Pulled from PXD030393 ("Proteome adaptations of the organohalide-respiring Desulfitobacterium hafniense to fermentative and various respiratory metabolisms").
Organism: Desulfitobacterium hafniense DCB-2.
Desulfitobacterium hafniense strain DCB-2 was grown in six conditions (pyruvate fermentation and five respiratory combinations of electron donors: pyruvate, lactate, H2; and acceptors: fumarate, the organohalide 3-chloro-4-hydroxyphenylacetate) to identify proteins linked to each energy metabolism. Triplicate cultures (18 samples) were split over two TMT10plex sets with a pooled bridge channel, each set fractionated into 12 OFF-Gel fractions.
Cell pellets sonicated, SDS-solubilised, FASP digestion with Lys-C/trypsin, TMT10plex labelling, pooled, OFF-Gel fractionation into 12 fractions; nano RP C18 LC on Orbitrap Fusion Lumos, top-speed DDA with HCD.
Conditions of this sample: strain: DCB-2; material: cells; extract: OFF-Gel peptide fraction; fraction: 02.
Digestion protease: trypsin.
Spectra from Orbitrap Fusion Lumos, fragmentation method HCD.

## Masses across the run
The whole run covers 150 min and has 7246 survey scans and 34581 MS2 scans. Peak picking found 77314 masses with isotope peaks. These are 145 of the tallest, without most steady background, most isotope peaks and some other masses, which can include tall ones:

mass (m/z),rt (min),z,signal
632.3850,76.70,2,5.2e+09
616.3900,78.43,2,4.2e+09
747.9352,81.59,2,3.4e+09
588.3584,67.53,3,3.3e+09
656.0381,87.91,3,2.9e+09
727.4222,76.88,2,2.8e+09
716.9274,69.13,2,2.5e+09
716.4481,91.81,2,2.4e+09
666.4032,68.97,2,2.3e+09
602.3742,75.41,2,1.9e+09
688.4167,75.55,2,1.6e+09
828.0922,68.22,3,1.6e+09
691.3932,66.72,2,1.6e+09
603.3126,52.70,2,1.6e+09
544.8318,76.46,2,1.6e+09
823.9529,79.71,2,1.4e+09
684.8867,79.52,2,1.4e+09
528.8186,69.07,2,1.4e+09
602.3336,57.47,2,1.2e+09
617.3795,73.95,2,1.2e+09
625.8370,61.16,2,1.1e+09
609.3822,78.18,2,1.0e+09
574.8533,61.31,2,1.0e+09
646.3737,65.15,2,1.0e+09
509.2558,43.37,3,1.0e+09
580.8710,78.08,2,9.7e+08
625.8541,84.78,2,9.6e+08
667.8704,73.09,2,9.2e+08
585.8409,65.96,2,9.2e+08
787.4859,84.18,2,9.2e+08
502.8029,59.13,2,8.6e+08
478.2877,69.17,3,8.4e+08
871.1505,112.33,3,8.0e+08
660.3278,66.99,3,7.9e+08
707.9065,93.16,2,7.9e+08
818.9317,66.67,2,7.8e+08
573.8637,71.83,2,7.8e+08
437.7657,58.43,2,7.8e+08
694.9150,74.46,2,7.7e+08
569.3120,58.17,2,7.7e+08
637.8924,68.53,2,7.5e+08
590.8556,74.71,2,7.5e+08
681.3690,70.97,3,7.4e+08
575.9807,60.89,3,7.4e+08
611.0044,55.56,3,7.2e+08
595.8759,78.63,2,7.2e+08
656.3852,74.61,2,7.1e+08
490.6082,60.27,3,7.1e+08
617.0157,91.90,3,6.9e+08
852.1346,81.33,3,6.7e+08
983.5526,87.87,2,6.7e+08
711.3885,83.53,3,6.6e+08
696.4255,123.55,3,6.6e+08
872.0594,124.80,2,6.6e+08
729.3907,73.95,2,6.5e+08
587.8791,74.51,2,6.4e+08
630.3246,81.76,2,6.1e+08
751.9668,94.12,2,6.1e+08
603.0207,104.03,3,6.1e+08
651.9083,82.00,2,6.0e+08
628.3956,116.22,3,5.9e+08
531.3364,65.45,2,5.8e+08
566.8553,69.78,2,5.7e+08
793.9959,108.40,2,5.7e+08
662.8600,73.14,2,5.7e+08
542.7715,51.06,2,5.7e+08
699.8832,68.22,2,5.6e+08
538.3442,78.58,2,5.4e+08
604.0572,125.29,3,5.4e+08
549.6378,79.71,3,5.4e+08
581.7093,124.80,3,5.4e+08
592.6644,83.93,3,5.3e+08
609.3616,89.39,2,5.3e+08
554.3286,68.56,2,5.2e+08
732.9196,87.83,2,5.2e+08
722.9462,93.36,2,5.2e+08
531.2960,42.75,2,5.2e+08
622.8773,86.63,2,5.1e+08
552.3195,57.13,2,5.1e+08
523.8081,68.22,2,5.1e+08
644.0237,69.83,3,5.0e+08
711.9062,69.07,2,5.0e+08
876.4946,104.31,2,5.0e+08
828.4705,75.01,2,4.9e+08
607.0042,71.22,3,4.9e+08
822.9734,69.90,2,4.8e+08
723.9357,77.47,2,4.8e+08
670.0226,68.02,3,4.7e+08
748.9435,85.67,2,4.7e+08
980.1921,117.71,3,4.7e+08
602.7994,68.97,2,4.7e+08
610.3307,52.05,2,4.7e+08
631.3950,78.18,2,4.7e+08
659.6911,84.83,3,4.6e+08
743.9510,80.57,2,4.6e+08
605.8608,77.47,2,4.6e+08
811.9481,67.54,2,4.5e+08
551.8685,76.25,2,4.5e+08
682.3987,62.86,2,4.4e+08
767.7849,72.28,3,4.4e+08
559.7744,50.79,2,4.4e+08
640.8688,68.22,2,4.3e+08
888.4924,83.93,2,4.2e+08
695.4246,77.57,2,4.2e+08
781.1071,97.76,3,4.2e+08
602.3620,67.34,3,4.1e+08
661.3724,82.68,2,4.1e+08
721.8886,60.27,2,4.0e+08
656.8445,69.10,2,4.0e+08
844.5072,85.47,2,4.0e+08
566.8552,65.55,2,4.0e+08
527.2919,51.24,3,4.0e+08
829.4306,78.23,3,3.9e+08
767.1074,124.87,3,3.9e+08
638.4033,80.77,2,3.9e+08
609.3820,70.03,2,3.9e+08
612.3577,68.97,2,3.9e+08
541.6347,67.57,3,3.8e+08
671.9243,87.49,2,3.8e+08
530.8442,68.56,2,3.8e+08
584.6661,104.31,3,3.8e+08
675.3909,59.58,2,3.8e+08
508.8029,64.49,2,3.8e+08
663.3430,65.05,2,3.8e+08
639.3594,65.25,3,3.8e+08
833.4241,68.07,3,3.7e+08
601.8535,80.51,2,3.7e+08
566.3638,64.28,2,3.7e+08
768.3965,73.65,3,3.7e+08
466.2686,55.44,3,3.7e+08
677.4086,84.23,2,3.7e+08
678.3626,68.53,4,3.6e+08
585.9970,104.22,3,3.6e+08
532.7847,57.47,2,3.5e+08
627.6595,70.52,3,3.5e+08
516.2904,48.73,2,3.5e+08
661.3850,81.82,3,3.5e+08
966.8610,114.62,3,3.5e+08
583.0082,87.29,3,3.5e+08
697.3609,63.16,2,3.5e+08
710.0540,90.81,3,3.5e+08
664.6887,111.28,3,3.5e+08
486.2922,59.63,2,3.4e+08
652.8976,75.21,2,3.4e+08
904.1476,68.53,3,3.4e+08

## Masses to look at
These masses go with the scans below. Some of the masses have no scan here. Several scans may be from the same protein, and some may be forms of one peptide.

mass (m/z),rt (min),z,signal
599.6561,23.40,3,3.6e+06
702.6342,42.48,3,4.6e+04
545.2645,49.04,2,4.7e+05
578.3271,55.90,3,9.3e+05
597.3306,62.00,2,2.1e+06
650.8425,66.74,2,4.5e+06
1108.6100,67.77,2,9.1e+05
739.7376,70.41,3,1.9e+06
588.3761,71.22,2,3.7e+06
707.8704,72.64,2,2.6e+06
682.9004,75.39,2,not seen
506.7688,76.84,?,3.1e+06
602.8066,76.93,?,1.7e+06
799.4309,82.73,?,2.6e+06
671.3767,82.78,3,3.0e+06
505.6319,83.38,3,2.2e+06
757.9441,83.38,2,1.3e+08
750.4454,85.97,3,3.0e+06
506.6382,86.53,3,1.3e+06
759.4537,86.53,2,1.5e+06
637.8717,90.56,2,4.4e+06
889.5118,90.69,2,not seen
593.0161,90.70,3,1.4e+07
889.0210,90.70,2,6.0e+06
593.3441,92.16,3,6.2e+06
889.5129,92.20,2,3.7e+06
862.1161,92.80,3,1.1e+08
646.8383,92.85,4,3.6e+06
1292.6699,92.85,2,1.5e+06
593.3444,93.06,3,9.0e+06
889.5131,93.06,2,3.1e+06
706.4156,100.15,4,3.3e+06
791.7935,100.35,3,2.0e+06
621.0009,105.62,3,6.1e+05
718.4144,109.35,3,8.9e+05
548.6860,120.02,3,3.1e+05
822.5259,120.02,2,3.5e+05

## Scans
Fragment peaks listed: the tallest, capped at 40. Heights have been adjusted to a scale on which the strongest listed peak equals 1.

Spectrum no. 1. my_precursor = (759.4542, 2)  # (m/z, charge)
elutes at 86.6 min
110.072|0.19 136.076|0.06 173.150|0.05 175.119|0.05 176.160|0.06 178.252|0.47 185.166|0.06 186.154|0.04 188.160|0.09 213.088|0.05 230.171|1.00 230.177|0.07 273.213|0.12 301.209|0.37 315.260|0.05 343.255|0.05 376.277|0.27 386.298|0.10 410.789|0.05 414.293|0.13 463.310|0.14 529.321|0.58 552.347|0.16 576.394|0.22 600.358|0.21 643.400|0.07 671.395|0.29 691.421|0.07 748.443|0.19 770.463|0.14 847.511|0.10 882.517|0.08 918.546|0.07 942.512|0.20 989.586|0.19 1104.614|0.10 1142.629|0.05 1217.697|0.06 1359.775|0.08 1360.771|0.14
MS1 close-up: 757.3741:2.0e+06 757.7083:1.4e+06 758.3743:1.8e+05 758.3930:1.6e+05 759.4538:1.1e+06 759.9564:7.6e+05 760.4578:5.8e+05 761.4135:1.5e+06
Shortlist:
* (tmt)-AIDAAVGDLSK(tmt) | confident, 99%
Source protein: Large ribosomal subunit protein uL5 (rplE, B8G1X8)
Fragment ions:
intact tag	230.171
b3	529.321
b1	301.209
b5	671.395
y1	376.277
y3	576.394
b4	600.358
b8	942.512
y8	989.586
y5	748.443
b6	770.463
y2	463.310
b2	414.293
a1	273.213
y9	1104.614
y6	847.511
a2	386.298
y4	691.421
y7	918.546
a5	643.400
y10	1217.697
b10	1142.629

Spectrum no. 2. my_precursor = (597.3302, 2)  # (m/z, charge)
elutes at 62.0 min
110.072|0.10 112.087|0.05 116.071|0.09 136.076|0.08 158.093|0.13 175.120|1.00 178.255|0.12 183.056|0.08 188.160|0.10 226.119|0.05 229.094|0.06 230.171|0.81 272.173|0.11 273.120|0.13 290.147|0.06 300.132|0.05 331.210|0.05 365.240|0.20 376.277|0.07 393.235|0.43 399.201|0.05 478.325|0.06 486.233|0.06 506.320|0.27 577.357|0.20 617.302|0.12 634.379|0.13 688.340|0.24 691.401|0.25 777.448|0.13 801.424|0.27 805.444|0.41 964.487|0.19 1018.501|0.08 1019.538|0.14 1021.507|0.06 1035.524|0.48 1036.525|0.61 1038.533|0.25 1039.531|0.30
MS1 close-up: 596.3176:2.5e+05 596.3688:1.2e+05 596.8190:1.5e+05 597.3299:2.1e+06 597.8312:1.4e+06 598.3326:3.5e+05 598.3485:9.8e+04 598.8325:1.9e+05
Shortlist:
* (tmt)-YLAGGNVDR | confident, 99%
Source protein: Flotillin-like protein FloA (floA, B8FYJ9)
Fragment ions:
y1	175.120
intact tag	230.171
b1	393.235
b6	805.444
b2	506.320
y8	801.424
b5	691.401
y7	688.340
b3	577.357
a1	365.240
b8	1019.538
y1-NH3	158.093
b4	634.379
a6	777.448
y2-NH3	273.120
y6	617.302
immonium Y	136.076
a2	478.325
internal GGN	229.094
y4-NH3	486.233
y2	290.147
immonium R-NH3	112.087
internal AGGN	300.132

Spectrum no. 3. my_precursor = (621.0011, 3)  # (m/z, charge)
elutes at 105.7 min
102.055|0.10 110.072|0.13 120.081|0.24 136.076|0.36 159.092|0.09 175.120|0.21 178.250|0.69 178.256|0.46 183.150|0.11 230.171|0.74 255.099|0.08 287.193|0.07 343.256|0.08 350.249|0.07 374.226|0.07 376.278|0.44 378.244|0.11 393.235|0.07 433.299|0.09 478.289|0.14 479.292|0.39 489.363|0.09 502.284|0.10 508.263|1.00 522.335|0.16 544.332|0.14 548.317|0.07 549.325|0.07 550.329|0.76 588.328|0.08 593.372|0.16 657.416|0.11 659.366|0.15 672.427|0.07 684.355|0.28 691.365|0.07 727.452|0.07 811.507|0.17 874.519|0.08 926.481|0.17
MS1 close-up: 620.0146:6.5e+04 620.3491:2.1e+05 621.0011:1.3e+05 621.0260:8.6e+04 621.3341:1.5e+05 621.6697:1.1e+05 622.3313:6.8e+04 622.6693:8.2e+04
Shortlist:
* (tmt)-GPEGNIEYLAWLNR | fairly confident, 90%
Source protein: Hemolysin A (Dhaf_3487, B8FQ44)
Fragment ions:
intact tag	230.171
immonium Y	136.076
b5	684.355
y1	175.120
b7	926.481
y5	659.366
immonium E	102.055
immonium W	159.092
y4	588.328
b1	287.193

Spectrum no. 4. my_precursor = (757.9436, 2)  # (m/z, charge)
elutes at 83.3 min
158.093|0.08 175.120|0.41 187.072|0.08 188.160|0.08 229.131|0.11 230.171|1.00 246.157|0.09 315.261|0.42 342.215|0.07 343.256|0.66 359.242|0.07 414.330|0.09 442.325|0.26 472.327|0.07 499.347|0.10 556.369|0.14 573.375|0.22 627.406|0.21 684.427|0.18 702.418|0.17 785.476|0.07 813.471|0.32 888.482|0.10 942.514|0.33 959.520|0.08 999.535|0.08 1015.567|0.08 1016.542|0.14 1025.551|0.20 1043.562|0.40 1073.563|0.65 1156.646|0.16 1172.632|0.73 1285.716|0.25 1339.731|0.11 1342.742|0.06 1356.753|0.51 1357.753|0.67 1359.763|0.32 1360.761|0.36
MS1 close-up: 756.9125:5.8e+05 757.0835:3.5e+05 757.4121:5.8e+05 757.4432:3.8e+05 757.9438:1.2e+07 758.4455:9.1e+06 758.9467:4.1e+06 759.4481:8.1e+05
Shortlist:
* (tmt)-LVGGAGEETIIAR | confident, 99%
Source protein: Flotillin-like protein FloA (floA, B8FYJ9)
Fragment ions:
intact tag	230.171
y12	1172.632
b1	343.256
y11	1073.563
a1	315.261
y1	175.120
b9	1043.562
b8	942.514
b7	813.471
b2	442.325
y5	573.375
b5	627.406
b9-H2O	1025.551
b6	684.427
y6	702.418
b10	1156.646
b4	556.369
y10	1016.542
y2-NH3	229.131
y8	888.482
b3	499.347
y2	246.157
a2	414.330
y1-NH3	158.093
internal GE	187.072
a9	1015.567
y9	959.520
y3	359.242
y4	472.327
a7	785.476
y3-NH3	342.215

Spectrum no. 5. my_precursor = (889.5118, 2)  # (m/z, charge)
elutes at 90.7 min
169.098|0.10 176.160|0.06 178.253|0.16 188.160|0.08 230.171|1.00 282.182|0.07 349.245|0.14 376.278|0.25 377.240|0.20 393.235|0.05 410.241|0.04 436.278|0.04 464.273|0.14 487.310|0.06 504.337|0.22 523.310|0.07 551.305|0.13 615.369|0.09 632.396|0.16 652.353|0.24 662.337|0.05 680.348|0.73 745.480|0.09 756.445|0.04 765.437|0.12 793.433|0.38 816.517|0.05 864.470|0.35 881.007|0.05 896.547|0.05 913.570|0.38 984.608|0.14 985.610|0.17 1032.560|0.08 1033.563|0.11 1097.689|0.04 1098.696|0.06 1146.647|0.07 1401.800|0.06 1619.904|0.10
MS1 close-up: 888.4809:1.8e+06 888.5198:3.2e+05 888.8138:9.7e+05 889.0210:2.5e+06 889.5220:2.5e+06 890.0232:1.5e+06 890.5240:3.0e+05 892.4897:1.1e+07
Shortlist:
* (tmt)-FSSEIAPALQQK(tmt) picked at isotope +1 | fairly confident, 90%
Source protein: Large ribosomal subunit protein uL5 (rplE, B8G1X8)
Fragment ions:
intact tag	230.171
b4	680.348
b5	793.433
y6	913.570
b6	864.470
y1	376.278
a4	652.353
y2	504.337
b1	377.240
y7 M+1	985.610
y3	632.396
a1	349.245
y7	984.608
b2	464.273
b3	551.305
a5	765.437
b8 M+1	1033.563
internal AP	169.098
y4	745.480
y3-NH3	615.369
b8	1032.560
internal IAP	282.182
a3	523.310
y8 M+1	1098.696
y2-NH3	487.310
y6-NH3	896.547
b4-H2O	662.337
y5	816.517
y8	1097.689
internal PALQ	410.241
a2	436.278

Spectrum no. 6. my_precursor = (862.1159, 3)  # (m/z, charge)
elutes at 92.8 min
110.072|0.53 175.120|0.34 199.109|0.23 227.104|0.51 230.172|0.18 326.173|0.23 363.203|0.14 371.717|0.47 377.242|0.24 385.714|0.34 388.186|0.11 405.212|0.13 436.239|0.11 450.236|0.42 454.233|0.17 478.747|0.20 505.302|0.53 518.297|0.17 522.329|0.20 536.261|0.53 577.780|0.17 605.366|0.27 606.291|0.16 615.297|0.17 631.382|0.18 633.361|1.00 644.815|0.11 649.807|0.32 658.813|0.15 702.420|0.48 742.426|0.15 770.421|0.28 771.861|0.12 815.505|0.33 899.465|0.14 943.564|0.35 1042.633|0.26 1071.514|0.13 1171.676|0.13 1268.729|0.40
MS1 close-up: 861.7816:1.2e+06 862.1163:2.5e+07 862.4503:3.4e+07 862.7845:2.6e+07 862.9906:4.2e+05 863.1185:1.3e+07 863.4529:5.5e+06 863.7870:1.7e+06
Shortlist:
* (tmt)-FQQHEGDTGSPEVQIALLTER | confident, 99%
Source protein: Small ribosomal subunit protein uS15 (rpsO, Q24UJ1)
Fragment ions:
b3	633.361
b7++	536.261
b2	505.302
immonium H	110.072
internal PE	227.104
y6	702.420
b5++	450.236
y11	1268.729
y8	943.564
y1	175.120
b4++	385.714
y7	815.505
b10-H2O++	649.807
b4	770.421
a3	605.366
y9	1042.633
b1	377.242
internal PE-CO	199.109
internal PEV	326.173
b6++	478.747
intact tag	230.172
y5	631.382
internal PEVQ	454.233
y4	518.297
b9++	615.297
b8-H2O++	577.780
b9-H2O++	606.291
a4	742.426
b10++	658.813
b5	899.465
b7	1071.514
y3	405.212
y10	1171.676
b12++	771.861
y3-NH3	388.186

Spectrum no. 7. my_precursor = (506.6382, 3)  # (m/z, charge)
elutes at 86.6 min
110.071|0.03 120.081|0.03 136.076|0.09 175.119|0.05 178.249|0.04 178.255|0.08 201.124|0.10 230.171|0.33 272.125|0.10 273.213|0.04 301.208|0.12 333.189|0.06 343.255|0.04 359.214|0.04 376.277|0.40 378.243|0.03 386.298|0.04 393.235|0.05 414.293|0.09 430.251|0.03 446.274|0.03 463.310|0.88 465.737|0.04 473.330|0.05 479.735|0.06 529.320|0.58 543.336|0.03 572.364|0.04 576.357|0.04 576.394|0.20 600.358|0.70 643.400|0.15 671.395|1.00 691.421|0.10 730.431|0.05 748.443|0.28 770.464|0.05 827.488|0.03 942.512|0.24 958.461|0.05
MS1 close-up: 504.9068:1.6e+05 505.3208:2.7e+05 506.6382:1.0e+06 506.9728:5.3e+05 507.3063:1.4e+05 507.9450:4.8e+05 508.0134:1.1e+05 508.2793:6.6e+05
The same neutral mass as scan 1, at another charge and at about the same time. Shared peaks include that scan's b5, b6, b8, y1, y2, y3, y4 and y5.
Shortlist:
* (tmt)-AIDAAVGDLSK(tmt) | confident, 99%
Source protein: Large ribosomal subunit protein uL5 (rplE, B8G1X8)
Fragment ions:
b5	671.395
y2	463.310
b4	600.358
b3	529.320
y1	376.277
intact tag	230.171
y5	748.443
b8	942.512
y3	576.394
a5	643.400
b1	301.208
y4	691.421
internal LS	201.124
internal VGD	272.125
b2	414.293
b6	770.464
y5-H2O	730.431
a4	572.364
a1	273.213
a2	386.298
b7	827.488

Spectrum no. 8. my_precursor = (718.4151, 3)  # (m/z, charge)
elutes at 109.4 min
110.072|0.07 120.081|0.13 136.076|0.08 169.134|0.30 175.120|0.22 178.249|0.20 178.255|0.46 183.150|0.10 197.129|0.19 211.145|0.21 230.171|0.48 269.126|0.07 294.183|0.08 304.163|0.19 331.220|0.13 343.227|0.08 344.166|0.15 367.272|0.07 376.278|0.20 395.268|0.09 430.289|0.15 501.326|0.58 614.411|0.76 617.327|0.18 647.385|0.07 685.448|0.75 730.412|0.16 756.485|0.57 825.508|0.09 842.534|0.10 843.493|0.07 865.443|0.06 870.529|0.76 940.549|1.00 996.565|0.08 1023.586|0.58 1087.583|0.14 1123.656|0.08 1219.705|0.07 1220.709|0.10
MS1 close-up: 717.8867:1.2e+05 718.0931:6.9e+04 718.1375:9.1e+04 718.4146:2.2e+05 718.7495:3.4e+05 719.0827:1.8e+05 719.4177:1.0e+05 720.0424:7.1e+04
Shortlist:
* (tmt)-TVAIAANPVM(ox)PLIAIEER | tentative, 50%
* (tmt)-TVAIAANPVM(ox)PLLAIEER | tentative, 50%
I/L variants: identical fragment masses.
Source protein: Haloacid dehalogenase domain protein hydrolase (Dhaf_3082, B8G044)
Fragment ions (first sequence):
y8	940.549
b4	614.411
b7	870.529
b5	685.448
b3	501.326
y9-CH4SO	1023.586
b6	756.485
intact tag	230.171
internal PV-CO	169.134
y1	175.120
internal PL	211.145
y2	304.163
internal PV	197.129
y5	617.327
y6	730.412
internal PVM(ox)	344.166
b2	430.289
y9	1087.583
b1	331.220
internal PL-CO	183.150
y11-CH4SO M+1	1220.709
a7	842.534
internal PLIA	395.268
y11-CH4SO	1219.705
y7	843.493

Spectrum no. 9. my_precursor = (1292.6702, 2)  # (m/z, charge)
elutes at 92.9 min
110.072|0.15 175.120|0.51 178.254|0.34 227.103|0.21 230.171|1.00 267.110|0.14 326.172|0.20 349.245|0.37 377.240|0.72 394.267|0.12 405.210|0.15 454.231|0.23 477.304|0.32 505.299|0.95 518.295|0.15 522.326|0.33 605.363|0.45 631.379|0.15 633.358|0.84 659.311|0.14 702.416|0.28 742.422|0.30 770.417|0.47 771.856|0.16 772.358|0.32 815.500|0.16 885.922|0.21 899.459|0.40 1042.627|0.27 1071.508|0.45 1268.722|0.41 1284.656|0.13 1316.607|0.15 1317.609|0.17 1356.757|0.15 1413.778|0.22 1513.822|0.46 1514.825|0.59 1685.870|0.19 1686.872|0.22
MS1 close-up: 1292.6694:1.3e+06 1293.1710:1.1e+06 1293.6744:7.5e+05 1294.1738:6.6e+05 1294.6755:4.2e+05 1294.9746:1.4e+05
The same neutral mass as scan 6, at another charge and at about the same time. Recurring here: that scan's y1, y3, y4, y5, y6, y7, y9 and y11.
Shortlist:
* (tmt)-FQQHEGDTGSPEVQIALLTER | confident, 99%
Source protein: Small ribosomal subunit protein uS15 (rpsO, Q24UJ1)
Fragment ions:
intact tag	230.171
b2	505.299
b3	633.358
b1	377.240
y14 M+1	1514.825
y1	175.120
b4	770.417
y14	1513.822
b7	1071.508
a3	605.363
y11	1268.722
b5	899.459
a1	349.245
a2	477.304
a4	742.422
y6	702.416
y9	1042.627
internal PEVQ	454.231
y16 M+1	1686.872
internal PE	227.103
internal PEV	326.172
y16	1685.870
b10 M+1	1317.609
y7	815.500
b12++	771.856
y4	518.295
y5	631.379
y3	405.210
b10	1316.607
immonium H	110.072
internal HE	267.110

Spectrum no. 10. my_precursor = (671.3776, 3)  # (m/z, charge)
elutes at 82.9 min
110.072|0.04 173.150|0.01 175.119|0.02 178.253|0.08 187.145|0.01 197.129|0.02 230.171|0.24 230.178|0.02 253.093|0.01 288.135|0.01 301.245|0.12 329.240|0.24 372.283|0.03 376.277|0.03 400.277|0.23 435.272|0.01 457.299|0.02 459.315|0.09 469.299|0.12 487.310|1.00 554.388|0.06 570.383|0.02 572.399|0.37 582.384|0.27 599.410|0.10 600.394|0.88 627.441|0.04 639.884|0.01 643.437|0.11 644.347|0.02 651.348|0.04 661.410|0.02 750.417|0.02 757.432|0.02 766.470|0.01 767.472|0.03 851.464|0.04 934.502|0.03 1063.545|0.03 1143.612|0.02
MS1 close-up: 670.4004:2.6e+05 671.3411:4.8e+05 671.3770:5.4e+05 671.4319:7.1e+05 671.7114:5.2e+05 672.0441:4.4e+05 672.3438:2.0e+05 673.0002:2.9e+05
Shortlist:
* (tmt)-GELDILASDHAPSTK(tmt) | fairly confident, 90%
Source protein: Dihydroorotase, multifunctional complex type (Dhaf_1798, B8FQF4)
Fragment ions:
intact tag	230.171
y2-H2O	459.315
immonium H	110.072
y1	376.277
b5	757.432
y4	661.410
b4	644.347
b9	1143.612

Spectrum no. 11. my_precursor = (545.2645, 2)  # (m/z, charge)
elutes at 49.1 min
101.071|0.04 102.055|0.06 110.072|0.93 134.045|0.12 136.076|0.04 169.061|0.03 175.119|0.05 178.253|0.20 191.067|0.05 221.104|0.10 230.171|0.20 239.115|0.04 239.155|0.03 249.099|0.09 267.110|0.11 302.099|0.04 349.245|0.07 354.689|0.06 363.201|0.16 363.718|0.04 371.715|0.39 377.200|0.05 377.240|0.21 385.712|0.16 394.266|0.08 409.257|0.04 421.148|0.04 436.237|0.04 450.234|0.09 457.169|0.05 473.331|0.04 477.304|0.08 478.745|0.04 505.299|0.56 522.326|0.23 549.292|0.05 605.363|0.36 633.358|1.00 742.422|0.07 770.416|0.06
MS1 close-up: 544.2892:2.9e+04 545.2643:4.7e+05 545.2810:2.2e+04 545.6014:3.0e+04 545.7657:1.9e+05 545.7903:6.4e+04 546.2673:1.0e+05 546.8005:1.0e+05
Against scan 9, this peptide measures about 1494.81 Da lighter. Recurring here: that scan's b1, b2, b3 and b4.
Shortlist:
* (tmt)-FQQHEGD | confident, 98%
Source protein: Small ribosomal subunit protein uS15 (rpsO, Q24UJ1)
Fragment ions:
b3	633.358
immonium H	110.072
b2	505.299
a3	605.363
b1	377.240
intact tag	230.171
b4++	385.712
y1	134.045
internal HE	267.110
internal HE-H2O	249.099
b5++	450.234
a2	477.304
a1	349.245
a4	742.422
b4	770.416
immonium E	102.055
y2	191.067
y4	457.169
b4-NH3++	377.200
y3-H2O	302.099
immonium Q	101.071
internal HE-CO	239.115
b6++	478.745

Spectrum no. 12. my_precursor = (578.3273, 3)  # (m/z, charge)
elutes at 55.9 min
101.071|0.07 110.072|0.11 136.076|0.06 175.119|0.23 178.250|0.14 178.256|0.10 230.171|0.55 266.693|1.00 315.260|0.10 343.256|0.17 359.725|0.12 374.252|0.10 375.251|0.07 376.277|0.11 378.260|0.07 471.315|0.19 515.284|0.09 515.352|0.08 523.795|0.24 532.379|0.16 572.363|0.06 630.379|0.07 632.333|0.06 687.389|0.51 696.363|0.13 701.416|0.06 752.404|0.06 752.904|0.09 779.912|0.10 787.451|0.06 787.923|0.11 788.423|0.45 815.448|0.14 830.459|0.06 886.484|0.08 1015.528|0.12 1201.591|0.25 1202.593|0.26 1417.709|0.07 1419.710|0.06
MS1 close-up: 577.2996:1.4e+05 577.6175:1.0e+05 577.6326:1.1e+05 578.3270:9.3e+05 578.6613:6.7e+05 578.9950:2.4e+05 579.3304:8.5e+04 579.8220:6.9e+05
Shortlist:
* (tmt)-LQTDQAEADK(tmt)R | confident, 99%
Source protein: Flotillin-like protein FloA (floA, B8FYJ9)
Fragment ions:
y2++	266.693
intact tag	230.171
b4	687.389
b9 M+1	1202.593
b9	1201.591
y7++	523.795
y1	175.119
b2	471.315
b1	343.256
y2	532.379
b5	815.448
y4++	359.725
b7	1015.528
a1	315.260
y7-NH3++	515.284
b6	886.484
y2-NH3	515.352
immonium Q	101.071
y3-NH3	630.379
a5	787.451
y4-NH3	701.416
y5-NH3	830.459
b3	572.363

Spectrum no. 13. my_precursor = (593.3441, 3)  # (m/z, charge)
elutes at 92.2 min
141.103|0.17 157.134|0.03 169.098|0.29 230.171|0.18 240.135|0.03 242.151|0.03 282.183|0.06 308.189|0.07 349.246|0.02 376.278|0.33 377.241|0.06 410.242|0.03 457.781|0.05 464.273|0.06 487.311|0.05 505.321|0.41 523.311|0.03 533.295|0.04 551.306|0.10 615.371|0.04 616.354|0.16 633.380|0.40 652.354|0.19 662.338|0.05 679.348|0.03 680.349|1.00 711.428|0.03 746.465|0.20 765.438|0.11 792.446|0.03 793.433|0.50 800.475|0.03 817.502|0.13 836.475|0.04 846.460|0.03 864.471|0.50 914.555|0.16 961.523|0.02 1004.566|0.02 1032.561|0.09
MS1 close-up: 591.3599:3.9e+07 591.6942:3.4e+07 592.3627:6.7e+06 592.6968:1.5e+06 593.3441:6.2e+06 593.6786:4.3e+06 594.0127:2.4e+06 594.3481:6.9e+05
Shortlist:
* (tmt)-FSSEIAPALQQ(deam)K(tmt) | confident, 99%
Source protein: Large ribosomal subunit protein uL5 (rplE, B8G1X8)
Fragment ions:
b4	680.349
b5	793.433
b6	864.471
y2	505.321
y3	633.380
y1	376.278
internal AP	169.098
y4	746.465
a4	652.354
intact tag	230.171
internal AP-CO	141.103
y6	914.555
y3-NH3	616.354
y5	817.502
a5	765.438
b3	551.306
b8	1032.561
b2	464.273
internal IAP	282.183
b1	377.241
b4-H2O	662.338
y6++	457.781
y2-H2O	487.311
a6	836.475
y3-H2O	615.371
b3-H2O	533.295
internal LQ	242.151
b6-H2O	846.460
internal APA	240.135
a3	523.311
y5-NH3	800.475
internal PALQ	410.242
a1	349.246
b7	961.523
a8	1004.566

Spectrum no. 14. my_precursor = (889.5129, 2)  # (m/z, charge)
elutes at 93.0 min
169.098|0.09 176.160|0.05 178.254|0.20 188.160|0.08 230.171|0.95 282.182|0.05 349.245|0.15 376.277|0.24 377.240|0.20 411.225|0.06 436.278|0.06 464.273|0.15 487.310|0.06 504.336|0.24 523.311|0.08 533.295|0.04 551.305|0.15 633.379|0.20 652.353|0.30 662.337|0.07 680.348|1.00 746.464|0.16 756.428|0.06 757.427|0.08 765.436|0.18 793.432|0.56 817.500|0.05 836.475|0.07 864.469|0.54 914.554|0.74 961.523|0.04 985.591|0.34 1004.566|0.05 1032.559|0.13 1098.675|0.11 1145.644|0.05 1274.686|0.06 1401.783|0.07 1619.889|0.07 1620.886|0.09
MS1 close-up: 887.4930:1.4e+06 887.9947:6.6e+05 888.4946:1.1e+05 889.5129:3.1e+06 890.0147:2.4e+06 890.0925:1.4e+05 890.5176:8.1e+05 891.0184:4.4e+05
The same neutral mass as scan 13, in a different charge state. A modification may sit on another residue here, which would move the fragments between the two sites. Shared peaks include scan 13's b6, b7, b8, y1, y3, y4, y5 and y6.
Shortlist:
* (tmt)-FSSEIAPALQ(deam)QK(tmt) | confident, 99%
Source protein: Large ribosomal subunit protein uL5 (rplE, B8G1X8)
Fragment ions:
b4	680.348
intact tag	230.171
y6	914.554
b5	793.432
b6	864.469
y7	985.591
a4	652.353
y2	504.336
y1	376.277
b1	377.240
y3	633.379
a5	765.436
y4	746.464
a1	349.245
b2	464.273
b3	551.305
b8	1032.559
y8	1098.675
internal AP	169.098
a3	523.311
b4-H2O	662.337
a6	836.475
y11	1401.783
internal EIAP	411.225
b10	1274.686
a2	436.278
y2-NH3	487.310
y5	817.500
a8	1004.566
b9	1145.644
internal IAP	282.182
b7	961.523
b3-H2O	533.295

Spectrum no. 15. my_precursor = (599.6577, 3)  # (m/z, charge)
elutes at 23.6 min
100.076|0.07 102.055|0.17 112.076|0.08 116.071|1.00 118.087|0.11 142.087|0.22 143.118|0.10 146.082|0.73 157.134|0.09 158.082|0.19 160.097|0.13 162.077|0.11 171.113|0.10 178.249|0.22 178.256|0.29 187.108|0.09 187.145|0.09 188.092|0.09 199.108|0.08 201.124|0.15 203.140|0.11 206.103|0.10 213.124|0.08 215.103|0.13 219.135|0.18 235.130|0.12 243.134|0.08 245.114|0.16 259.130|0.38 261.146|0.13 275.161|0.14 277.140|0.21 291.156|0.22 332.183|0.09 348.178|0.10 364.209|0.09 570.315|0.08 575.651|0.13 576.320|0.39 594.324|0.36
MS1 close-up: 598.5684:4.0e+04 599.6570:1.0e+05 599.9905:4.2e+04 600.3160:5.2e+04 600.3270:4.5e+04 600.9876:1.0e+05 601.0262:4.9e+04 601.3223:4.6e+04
Shortlist: no peptide assigned

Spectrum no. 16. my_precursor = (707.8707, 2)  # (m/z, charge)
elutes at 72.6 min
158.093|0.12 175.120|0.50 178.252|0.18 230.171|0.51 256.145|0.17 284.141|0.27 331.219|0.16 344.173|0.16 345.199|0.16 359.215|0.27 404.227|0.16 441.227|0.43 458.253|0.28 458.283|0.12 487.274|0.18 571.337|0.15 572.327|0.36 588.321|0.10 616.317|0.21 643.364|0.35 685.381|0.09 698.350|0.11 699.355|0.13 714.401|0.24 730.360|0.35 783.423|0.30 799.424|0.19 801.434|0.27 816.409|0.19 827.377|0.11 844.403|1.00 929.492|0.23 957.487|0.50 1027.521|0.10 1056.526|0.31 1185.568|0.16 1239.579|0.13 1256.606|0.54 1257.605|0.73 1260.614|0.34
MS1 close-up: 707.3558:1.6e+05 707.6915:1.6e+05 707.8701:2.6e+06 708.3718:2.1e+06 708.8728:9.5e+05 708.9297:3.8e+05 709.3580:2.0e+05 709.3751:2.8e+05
Shortlist:
* (tmt)-EQENNLPWR | confident, 99%
Source protein: Hemolysin A (Dhaf_3487, B8FQ44)
Fragment ions:
b5	844.403
intact tag	230.171
y1	175.120
b6	957.487
y3-NH3	441.227
b4	730.360
y8	1056.526
y3	458.253
b1	359.215
internal PW	284.141
a6	929.492
b3	616.317
a5	816.409
y6	799.424
b2	487.274
internal PW-CO	256.145
y2-NH3	344.173
a1	331.219
y4	571.337
prec-NH3++	699.355
y1-NH3	158.093
b5-NH3	827.377
a3	588.321
y5	685.381

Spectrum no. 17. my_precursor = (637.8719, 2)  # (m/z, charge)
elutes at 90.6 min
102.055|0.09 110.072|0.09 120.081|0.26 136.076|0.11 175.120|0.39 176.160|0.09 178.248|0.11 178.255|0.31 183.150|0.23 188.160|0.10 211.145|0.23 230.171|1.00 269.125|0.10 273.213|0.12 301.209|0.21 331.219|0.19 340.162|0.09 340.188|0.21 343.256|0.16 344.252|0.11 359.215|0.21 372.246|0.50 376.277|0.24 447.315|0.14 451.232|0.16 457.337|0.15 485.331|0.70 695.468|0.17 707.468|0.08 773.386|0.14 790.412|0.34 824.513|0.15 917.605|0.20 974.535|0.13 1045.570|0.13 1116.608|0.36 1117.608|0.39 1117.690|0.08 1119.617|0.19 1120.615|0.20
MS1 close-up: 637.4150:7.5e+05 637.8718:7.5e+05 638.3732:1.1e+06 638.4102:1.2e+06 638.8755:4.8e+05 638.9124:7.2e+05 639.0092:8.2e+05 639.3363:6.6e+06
Shortlist:
* (tmt)-AAIPLQ(deam)FER | confident, 99%
Source protein: Flotillin-like protein FloA (floA, B8FYJ9)
Fragment ions:
intact tag	230.171
b3	485.331
b2	372.246
y1	175.120
y6	790.412
immonium F	120.081
b1	301.209
internal PLQ(deam)	340.188
b5	695.468
y3	451.232
b6	824.513
a3	457.337
y6-NH3	773.386
y8	974.535
a1	273.213
a2	344.252
immonium E	102.055

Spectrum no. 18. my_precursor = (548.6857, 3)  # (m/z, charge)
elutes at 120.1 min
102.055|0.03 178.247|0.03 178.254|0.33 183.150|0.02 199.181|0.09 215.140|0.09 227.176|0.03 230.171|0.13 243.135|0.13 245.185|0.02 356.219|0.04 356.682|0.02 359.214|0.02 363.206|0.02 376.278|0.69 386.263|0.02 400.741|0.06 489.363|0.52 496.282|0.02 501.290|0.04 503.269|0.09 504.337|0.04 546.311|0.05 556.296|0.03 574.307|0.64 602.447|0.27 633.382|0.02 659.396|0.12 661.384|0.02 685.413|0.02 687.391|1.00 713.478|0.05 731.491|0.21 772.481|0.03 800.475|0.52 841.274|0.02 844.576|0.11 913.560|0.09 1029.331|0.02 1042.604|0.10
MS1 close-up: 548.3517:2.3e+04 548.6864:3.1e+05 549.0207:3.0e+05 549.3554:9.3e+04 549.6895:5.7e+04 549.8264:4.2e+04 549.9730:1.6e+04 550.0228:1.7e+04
Shortlist:
* (tmt)-EGSAIILELIK(tmt) | confident, 99%
Source protein: Molybdopterin oxidoreductase (Dhaf_2648, B8FW62)
Fragment ions:
b5	687.391
y1	376.278
b4	574.307
y2	489.363
b6	800.475
y3	602.447
y4	731.491
internal LE	243.135
intact tag	230.171
a5	659.396
y5	844.576
b8	1042.604
internal LE-CO	215.140
b3	503.269
internal II-CO	199.181
b7	913.560
a4	546.311
y4-H2O	713.478
internal ILE	356.219
immonium E	102.055
internal II	227.176
b4-H2O	556.296
a6	772.481
y2++	245.185
b1	359.214

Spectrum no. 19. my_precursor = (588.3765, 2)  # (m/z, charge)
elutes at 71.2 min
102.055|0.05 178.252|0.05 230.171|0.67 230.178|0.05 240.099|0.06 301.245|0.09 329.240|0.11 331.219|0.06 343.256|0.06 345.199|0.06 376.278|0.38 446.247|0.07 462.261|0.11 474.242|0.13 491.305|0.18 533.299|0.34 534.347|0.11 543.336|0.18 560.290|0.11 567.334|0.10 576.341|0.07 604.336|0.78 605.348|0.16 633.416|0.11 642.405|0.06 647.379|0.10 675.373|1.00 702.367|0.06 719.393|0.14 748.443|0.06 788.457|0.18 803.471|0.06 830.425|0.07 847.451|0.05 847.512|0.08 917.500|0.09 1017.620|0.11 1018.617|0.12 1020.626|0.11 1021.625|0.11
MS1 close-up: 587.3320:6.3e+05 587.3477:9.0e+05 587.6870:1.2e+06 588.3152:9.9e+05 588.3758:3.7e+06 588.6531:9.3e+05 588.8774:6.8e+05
Shortlist:
* (tmt)-VVDVGTK(tmt) | leaning, 80%
Source protein: 7-cyano-7-deazaguanine synthase (queC, B8G1I4) (or a close relative), if the peptide is right
Fragment ions:
intact tag	230.171
y1	376.278
b3	543.336
y3	534.347
b1	329.240
y4	633.416
a1	301.245
y6	847.512
b4	642.405
y5	748.443

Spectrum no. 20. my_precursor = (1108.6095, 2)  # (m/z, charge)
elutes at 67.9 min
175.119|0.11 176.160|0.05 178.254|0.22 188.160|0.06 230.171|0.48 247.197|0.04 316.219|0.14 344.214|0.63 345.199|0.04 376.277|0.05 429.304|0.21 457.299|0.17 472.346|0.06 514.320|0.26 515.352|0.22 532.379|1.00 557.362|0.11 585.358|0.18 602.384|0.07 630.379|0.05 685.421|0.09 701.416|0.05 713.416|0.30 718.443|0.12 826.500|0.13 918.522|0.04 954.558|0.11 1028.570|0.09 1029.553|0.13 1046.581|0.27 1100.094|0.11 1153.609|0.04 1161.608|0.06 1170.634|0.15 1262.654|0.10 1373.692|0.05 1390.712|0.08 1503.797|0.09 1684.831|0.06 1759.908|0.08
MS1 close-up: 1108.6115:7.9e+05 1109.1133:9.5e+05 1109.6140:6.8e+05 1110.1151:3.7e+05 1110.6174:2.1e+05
Against scan 12, this peptide measures about 483.24 Da heavier. Shared peaks include scan 12's y1 and y2. Moved by the same mass: that scan's b1 to 826.500 (b6 here), b2 to 954.558 (b7 here), b4 to 1170.634 (b9 here), b9 to 1684.831 (b14 here).
Shortlist:
* (tmt)-NIGAQLQTDQAEADK(tmt)R | confident, 99%
Source protein: Flotillin-like protein FloA (floA, B8FYJ9)
Fragment ions:
y2	532.379
b1	344.214
intact tag	230.171
b5	713.416
y7	1046.581
b3	514.320
y2-NH3	515.352
a2	429.304
b4	585.358
b2	457.299
b9	1170.634
a1	316.219
b6	826.500
y7-NH3	1029.553
y4	718.443
prec-NH3++	1100.094
y1	175.119
a4	557.362
b7	954.558
y9	1262.654
a5	685.421
y7-H2O	1028.570
y11	1503.797
y10	1390.712
y14	1759.908
b14	1684.831
y8	1161.608
y4-NH3	701.416
y3-NH3	630.379
y10-NH3	1373.692
b9-NH3	1153.609
y6	918.522

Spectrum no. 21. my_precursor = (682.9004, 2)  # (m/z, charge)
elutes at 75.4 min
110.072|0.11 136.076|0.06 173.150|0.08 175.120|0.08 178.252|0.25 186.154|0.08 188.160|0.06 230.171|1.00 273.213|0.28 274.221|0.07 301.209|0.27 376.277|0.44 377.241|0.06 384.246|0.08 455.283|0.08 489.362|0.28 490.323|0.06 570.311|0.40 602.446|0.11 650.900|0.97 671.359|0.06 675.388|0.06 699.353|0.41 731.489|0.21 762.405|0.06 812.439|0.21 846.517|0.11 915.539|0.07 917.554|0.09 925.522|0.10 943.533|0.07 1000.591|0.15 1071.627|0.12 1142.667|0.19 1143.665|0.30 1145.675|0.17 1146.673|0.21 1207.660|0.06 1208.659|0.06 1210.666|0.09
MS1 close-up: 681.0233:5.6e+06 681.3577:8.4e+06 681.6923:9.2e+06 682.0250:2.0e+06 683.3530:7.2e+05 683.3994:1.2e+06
Shortlist:
* (tmt)-AM(ox)ADEILK(tmt) | confident, 99%
Source protein: 3'-phosphate/5'-hydroxy nucleic acid ligase (Dhaf_2546, B8FV64)
Fragment ions:
intact tag	230.171
prec-CH4SO++	650.900
y1	376.277
b5-CH4SO	699.353
b4-CH4SO	570.311
y2	489.362
a1	273.213
b1	301.209
b6-CH4SO	812.439
y4	731.489
y7-CH4SO	1000.591
y5	846.517
y3	602.446
b7-CH4SO	925.522
y6	917.554
b3-CH4SO	455.283
b2-CH4SO	384.246

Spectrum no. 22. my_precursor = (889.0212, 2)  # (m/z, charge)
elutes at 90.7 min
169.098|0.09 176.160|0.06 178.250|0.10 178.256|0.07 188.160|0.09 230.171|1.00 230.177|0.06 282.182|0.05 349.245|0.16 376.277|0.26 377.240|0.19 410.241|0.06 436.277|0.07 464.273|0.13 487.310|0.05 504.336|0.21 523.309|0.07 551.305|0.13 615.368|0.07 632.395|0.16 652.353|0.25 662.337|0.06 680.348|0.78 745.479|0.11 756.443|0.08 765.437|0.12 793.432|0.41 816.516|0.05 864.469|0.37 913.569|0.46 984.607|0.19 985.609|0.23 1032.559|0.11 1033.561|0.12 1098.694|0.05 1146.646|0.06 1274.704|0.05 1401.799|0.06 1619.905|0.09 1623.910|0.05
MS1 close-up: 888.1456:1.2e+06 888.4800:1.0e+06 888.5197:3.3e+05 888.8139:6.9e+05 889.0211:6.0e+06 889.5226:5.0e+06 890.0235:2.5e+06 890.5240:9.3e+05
Against scan 13, this peptide measures about 0.98 Da lighter. Recurring here: scan 13's b1, b2, b3, b4, b5, b6, b8 and y1. Shifted by that mass: that scan's y2 to 504.336, y3 to 632.395, y4 to 745.479, y5 to 816.516, y6 to 913.569.
Shortlist:
* (tmt)-FSSEIAPALQQK(tmt) | confident, 99%
Source protein: Large ribosomal subunit protein uL5 (rplE, B8G1X8)
Fragment ions:
intact tag	230.171
b4	680.348
y6	913.569
b5	793.432
b6	864.469
y1	376.277
a4	652.353
y7 M+1	985.609
y2	504.336
y7	984.607
b1	377.240
a1	349.245
y3	632.395
b3	551.305
b2	464.273
b8 M+1	1033.561
a5	765.437
b8	1032.559
y4	745.479
internal AP	169.098
a2	436.277
y3-NH3	615.368
a3	523.309
internal PALQ	410.241
b4-H2O	662.337
y5	816.516
y2-NH3	487.310
internal IAP	282.182

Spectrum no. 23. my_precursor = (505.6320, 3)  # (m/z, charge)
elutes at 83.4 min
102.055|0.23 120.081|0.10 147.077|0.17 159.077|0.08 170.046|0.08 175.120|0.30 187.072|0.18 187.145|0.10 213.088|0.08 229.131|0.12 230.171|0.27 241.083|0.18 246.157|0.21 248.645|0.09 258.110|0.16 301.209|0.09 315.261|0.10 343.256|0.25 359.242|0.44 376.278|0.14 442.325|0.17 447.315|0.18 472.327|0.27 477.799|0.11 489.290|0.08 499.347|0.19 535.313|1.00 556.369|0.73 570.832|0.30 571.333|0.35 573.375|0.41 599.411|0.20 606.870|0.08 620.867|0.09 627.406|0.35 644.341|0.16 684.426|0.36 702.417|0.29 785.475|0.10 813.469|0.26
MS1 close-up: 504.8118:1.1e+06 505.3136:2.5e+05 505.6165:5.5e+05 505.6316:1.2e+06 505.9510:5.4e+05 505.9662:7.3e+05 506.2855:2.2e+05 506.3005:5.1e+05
Same neutral mass as scan 4, at another charge and at about the same time. Recurring here: that scan's b6, b7, y1, y2, y3, y4, y5 and y6.
Shortlist:
* (tmt)-LVGGAGEETIIAR | confident, 99%
Source protein: Flotillin-like protein FloA (floA, B8FYJ9)
Fragment ions:
b4	556.369
y3	359.242
y5	573.375
b6	684.426
b5	627.406
y1	175.120
y6	702.417
y4	472.327
intact tag	230.171
b7	813.469
b1	343.256
immonium E	102.055
y2	246.157
a5	599.411
b3	499.347
internal GE	187.072
b2	442.325
internal AGE	258.110
y2-NH3	229.131
a1	315.261
a7	785.475
internal GE-CO	159.077

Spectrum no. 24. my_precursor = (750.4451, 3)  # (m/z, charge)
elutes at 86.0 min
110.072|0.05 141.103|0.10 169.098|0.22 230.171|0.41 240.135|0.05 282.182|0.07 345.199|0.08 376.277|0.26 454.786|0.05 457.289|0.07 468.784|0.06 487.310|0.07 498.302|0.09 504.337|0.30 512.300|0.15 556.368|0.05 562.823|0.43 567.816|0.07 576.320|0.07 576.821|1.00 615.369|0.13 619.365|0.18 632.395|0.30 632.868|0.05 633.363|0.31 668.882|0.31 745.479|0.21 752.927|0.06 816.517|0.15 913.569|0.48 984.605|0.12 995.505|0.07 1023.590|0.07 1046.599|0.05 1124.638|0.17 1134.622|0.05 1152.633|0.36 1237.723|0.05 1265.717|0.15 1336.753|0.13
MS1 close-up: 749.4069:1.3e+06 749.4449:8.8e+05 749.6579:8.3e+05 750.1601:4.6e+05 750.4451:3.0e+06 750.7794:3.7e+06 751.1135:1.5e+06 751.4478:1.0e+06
Compared with scan 22, the neutral mass is about 472.29 Da heavier. The peaks in common include that scan's y1, y2, y3, y4, y5, y6 and y7. Shifted by that mass: that scan's b3 to 1023.590 (b5 here), b4 to 1152.633 (b6 here), b5 to 1265.717 (b7 here), b6 to 1336.753 (b8 here).
Shortlist:
* (tmt)-DK(tmt)FSSEIAPALQQK(tmt) | confident, 99%
Source protein: Large ribosomal subunit protein uL5 (rplE, B8G1X8)
Fragment ions:
b6++	576.821
y6	913.569
intact tag	230.171
b6	1152.633
b8++	668.882
b7++	633.363
y3	632.395
y2	504.337
y1	376.277
internal AP	169.098
y4	745.479
a6	1124.638
b7	1265.717
b5++	512.300
y5	816.517
y3-NH3	615.369
b8	1336.753
y7	984.605
internal AP-CO	141.103
b1	345.199
y6++	457.289
b6-H2O++	567.816
y2-NH3	487.310
internal IAP	282.182
b5	1023.590
b4++	468.784
b10++	752.927
b6-H2O	1134.622
a7	1237.723
internal APA	240.135

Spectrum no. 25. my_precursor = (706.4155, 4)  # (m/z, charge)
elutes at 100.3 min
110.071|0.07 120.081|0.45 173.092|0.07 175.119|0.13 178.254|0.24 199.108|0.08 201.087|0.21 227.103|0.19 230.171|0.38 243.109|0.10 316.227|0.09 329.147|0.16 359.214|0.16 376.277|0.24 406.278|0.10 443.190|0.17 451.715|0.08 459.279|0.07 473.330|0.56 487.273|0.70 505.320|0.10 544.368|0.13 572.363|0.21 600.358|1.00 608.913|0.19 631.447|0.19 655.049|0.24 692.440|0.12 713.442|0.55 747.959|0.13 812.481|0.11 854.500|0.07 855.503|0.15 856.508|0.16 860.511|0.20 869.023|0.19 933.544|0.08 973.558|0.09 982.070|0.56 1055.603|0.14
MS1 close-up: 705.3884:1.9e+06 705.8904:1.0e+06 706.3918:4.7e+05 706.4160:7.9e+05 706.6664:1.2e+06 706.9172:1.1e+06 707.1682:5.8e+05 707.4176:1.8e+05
Shortlist:
* (tmt)-EQLIFPEIEYDK(tmt)IDK(tmt)VR | confident, 99%
Source protein: Large ribosomal subunit protein uL5 (rplE, B8G1X8)
Fragment ions:
b3	600.358
b2	487.273
y12++	982.070
b4	713.442
immonium F	120.081
intact tag	230.171
y12+++	655.049
a3	572.363
b5	860.511
y10++	869.023
internal PE	227.103
y6++	608.913
y3	631.447
b1	359.214
y13++	1055.603
y1	175.119
y8++	747.959
y9++	812.481
y6+++	406.278
y3++	316.227
y12-NH3++	973.558
internal PE-CO	199.108
y11++	933.544
a2	459.279

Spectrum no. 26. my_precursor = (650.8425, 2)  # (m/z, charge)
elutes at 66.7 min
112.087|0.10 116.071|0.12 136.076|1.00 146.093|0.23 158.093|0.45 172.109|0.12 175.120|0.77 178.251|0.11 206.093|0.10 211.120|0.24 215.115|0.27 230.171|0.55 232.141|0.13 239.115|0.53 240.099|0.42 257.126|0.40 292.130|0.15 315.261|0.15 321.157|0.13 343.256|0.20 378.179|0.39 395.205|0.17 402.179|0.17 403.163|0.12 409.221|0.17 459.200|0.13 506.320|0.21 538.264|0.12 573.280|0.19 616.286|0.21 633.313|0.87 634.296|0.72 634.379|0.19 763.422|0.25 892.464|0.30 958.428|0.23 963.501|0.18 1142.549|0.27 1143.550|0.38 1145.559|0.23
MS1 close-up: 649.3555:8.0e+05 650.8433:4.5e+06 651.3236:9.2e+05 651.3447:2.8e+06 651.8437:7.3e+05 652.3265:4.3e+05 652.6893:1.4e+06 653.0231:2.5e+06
Shortlist:
* (tmt)-LYQEEAYR | confident, 99%
Source protein: 3'-phosphate/5'-hydroxy nucleic acid ligase (Dhaf_2546, B8FV64)
Fragment ions:
immonium Y	136.076
y1	175.120
intact tag	230.171
y1-NH3	158.093
b5	892.464
b4	763.422
y7	958.428
b2	506.320
b1	343.256
b3	634.379
b6	963.501
y3	409.221
a1	315.261
y2-NH3	321.157
y4	538.264
immonium R-NH3	112.087

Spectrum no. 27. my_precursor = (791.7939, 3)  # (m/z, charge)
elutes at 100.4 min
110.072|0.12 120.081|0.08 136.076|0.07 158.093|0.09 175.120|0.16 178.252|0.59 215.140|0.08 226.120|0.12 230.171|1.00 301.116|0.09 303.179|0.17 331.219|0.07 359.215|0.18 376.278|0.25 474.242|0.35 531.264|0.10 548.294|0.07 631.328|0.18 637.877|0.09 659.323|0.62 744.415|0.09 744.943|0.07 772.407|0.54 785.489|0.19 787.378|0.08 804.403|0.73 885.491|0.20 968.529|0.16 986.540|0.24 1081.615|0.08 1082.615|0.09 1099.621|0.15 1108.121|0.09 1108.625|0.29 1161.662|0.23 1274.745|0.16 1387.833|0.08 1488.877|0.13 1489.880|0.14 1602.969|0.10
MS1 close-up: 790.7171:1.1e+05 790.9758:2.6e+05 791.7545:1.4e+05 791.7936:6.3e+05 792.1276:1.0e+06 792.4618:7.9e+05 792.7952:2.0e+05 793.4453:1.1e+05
Shortlist:
* (tmt)-EDGQIITLIK(tmt)PQFEAGR | confident, 99%
Source protein: Hemolysin A (Dhaf_3487, B8FQ44)
Fragment ions:
intact tag	230.171
y7	804.403
b4	659.323
b5	772.407
b2	474.242
b7	986.540
y8	1161.662
b6	885.491
b10++	785.489
a4	631.328
b1	359.215
y3	303.179
y1	175.120
b7-H2O	968.529
y9	1274.745
b8	1099.621
y11 M+1	1489.880
y11	1488.877
internal PQ	226.120
b3	531.264
internal DGQ	301.116
y9++	637.877
y1-NH3	158.093
b8-H2O M+1	1082.615
a5	744.415
b8-H2O	1081.615
internal IT	215.140
y7-NH3	787.378
immonium F	120.081
y10	1387.833
y11++	744.943
a1	331.219

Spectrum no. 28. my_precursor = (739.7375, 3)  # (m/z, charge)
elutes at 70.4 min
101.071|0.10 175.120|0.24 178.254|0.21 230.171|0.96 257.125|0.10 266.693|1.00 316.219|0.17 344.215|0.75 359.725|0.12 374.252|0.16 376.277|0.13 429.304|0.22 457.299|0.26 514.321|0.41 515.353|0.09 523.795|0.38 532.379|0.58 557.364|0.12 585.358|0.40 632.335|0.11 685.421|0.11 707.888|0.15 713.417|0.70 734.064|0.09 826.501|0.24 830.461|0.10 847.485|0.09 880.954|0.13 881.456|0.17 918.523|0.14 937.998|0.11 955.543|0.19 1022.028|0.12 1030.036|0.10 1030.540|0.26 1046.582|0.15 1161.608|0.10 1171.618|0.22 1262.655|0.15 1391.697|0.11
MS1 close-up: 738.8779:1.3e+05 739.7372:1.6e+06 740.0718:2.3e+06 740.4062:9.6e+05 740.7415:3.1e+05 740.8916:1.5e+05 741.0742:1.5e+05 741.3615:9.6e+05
Relative to scan 20, this peptide measures about 0.99 Da heavier. Shared peaks include scan 20's b5, b6, y1, y2, y6, y7, y8 and y9. Shifted by that mass: scan 20's b7 to 955.543, b9 to 1171.618, y10 to 1391.697.
Shortlist:
* (tmt)-NIGAQLQ(deam)TDQAEADK(tmt)R | confident, 99%
Source protein: Flotillin-like protein FloA (floA, B8FYJ9)
Fragment ions:
y2++	266.693
intact tag	230.171
b1	344.215
b5	713.417
y2	532.379
b3	514.321
b4	585.358
y7++	523.795
b2	457.299
y1	175.120
b6	826.501
a2	429.304
b9	1171.618
b7	955.543
a1	316.219
y14++ M+1	881.456
y7	1046.582
y9	1262.655
y6	918.523
y14++	880.954
y4++	359.725
a4	557.364
y10	1391.697
a5	685.421
immonium Q	101.071
y5-NH3	830.461
y8	1161.608
internal GAQ	257.125
y2-NH3	515.353
y5	847.485
prec-NH3+++	734.064

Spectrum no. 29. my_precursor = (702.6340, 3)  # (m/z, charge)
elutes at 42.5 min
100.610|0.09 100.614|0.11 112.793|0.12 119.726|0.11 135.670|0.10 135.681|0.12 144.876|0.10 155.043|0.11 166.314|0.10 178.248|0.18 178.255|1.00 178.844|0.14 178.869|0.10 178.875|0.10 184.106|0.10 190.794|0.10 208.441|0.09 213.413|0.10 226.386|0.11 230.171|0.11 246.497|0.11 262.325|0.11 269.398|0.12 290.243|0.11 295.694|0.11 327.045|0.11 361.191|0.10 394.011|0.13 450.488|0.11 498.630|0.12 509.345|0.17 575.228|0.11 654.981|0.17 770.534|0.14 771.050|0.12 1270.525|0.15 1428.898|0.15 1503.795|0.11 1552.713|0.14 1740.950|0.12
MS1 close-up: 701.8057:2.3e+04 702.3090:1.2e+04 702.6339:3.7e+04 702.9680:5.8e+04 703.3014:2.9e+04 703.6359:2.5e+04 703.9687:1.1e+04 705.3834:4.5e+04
Shortlist: no reliable match

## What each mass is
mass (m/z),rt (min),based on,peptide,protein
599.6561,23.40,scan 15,unlabelled,-
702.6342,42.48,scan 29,unlabelled,-
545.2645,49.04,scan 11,(tmt)-FQQHEGD,rpsO
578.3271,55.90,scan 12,(tmt)-LQTDQAEADK(tmt)R,floA
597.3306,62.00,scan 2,(tmt)-YLAGGNVDR,floA
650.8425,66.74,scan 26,(tmt)-LYQEEAYR,3'-phosphate/5'-hydroxy nucleic acid ligase (B8FV64)
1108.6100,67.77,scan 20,(tmt)-NIGAQLQTDQAEADK(tmt)R,floA
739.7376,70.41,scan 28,(tmt)-NIGAQLQ(deam)TDQAEADK(tmt)R,floA
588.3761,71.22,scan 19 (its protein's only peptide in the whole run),(tmt)-VVDVGTK(tmt) (uncertain),"queC (or a close relative), if the peptide is right (rests on one peptide)"
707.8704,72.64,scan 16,(tmt)-EQENNLPWR,Hemolysin A (B8FQ44)
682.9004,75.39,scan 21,(tmt)-AM(ox)ADEILK(tmt),3'-phosphate/5'-hydroxy nucleic acid ligase (B8FV64)
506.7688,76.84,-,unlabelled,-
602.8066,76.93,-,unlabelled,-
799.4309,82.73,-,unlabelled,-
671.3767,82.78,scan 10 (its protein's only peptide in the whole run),(tmt)-GELDILASDHAPSTK(tmt),"Dihydroorotase, multifunctional complex type (B8FQF4) (rests on one peptide)"
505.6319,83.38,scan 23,(tmt)-LVGGAGEETIIAR,floA
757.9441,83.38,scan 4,(tmt)-LVGGAGEETIIAR,floA
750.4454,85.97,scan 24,(tmt)-DK(tmt)FSSEIAPALQQK(tmt),rplE
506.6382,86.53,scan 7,(tmt)-AIDAAVGDLSK(tmt),rplE
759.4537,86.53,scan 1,(tmt)-AIDAAVGDLSK(tmt),rplE
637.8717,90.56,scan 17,(tmt)-AAIPLQ(deam)FER,floA
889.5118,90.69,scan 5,(tmt)-FSSEIAPALQQK(tmt) picked at isotope +1,rplE
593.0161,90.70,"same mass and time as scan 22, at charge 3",(tmt)-FSSEIAPALQQK(tmt),rplE
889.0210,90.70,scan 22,(tmt)-FSSEIAPALQQK(tmt),rplE
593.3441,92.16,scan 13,(tmt)-FSSEIAPALQQ(deam)K(tmt),rplE
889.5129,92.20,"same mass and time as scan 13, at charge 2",(tmt)-FSSEIAPALQQ(deam)K(tmt),rplE
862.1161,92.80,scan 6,(tmt)-FQQHEGDTGSPEVQIALLTER,rpsO
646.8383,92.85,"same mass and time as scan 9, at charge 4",(tmt)-FQQHEGDTGSPEVQIALLTER,rpsO
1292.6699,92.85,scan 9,(tmt)-FQQHEGDTGSPEVQIALLTER,rpsO
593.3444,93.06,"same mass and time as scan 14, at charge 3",(tmt)-FSSEIAPALQ(deam)QK(tmt),rplE
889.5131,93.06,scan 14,(tmt)-FSSEIAPALQ(deam)QK(tmt),rplE
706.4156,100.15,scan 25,(tmt)-EQLIFPEIEYDK(tmt)IDK(tmt)VR,rplE
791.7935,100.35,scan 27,(tmt)-EDGQIITLIK(tmt)PQFEAGR,Hemolysin A (B8FQ44)
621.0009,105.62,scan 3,(tmt)-GPEGNIEYLAWLNR,Hemolysin A (B8FQ44)
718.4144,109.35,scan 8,(tmt)-TVAIAANPVM(ox)PLIAIEER (I or L uncertain),Haloacid dehalogenase domain protein hydrolase (B8G044)
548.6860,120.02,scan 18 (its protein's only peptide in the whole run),(tmt)-EGSAIILELIK(tmt),Molybdopterin oxidoreductase (B8FW62) (rests on one peptide)
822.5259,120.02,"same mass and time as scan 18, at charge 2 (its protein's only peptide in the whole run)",(tmt)-EGSAIILELIK(tmt),Molybdopterin oxidoreductase (B8FW62) (rests on one peptide)

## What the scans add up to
- Scans 1, 5, 7, 13, 14, 22, 24 and 25: 4 peptides of Large ribosomal subunit protein uL5 (rplE, B8G1X8). These scans cover residues 6-19, 49-59 and 134-150 of its 179 residues.
- Scans 2, 4, 12, 17, 20, 23 and 28: 5 peptides of Flotillin-like protein FloA (floA, B8FYJ9). These scans cover residues 84-92, 103-111, 165-177 and 232-247 of its 333 residues.
- Scans 3, 16 and 27: 3 peptides of Hemolysin A (Dhaf_3487, B8FQ44). These scans cover residues 173-189 and 232-254 of its 269 residues.
- Scans 6, 9 and 11: 2 peptides of Small ribosomal subunit protein uS15 (rpsO, Q24UJ1). These scans cover residues 14-34 of its 88 residues.
- Scans 21 and 26: 2 peptides of 3'-phosphate/5'-hydroxy nucleic acid ligase (Dhaf_2546, B8FV64). These scans cover residues 175-182 and 255-262 of its 400 residues.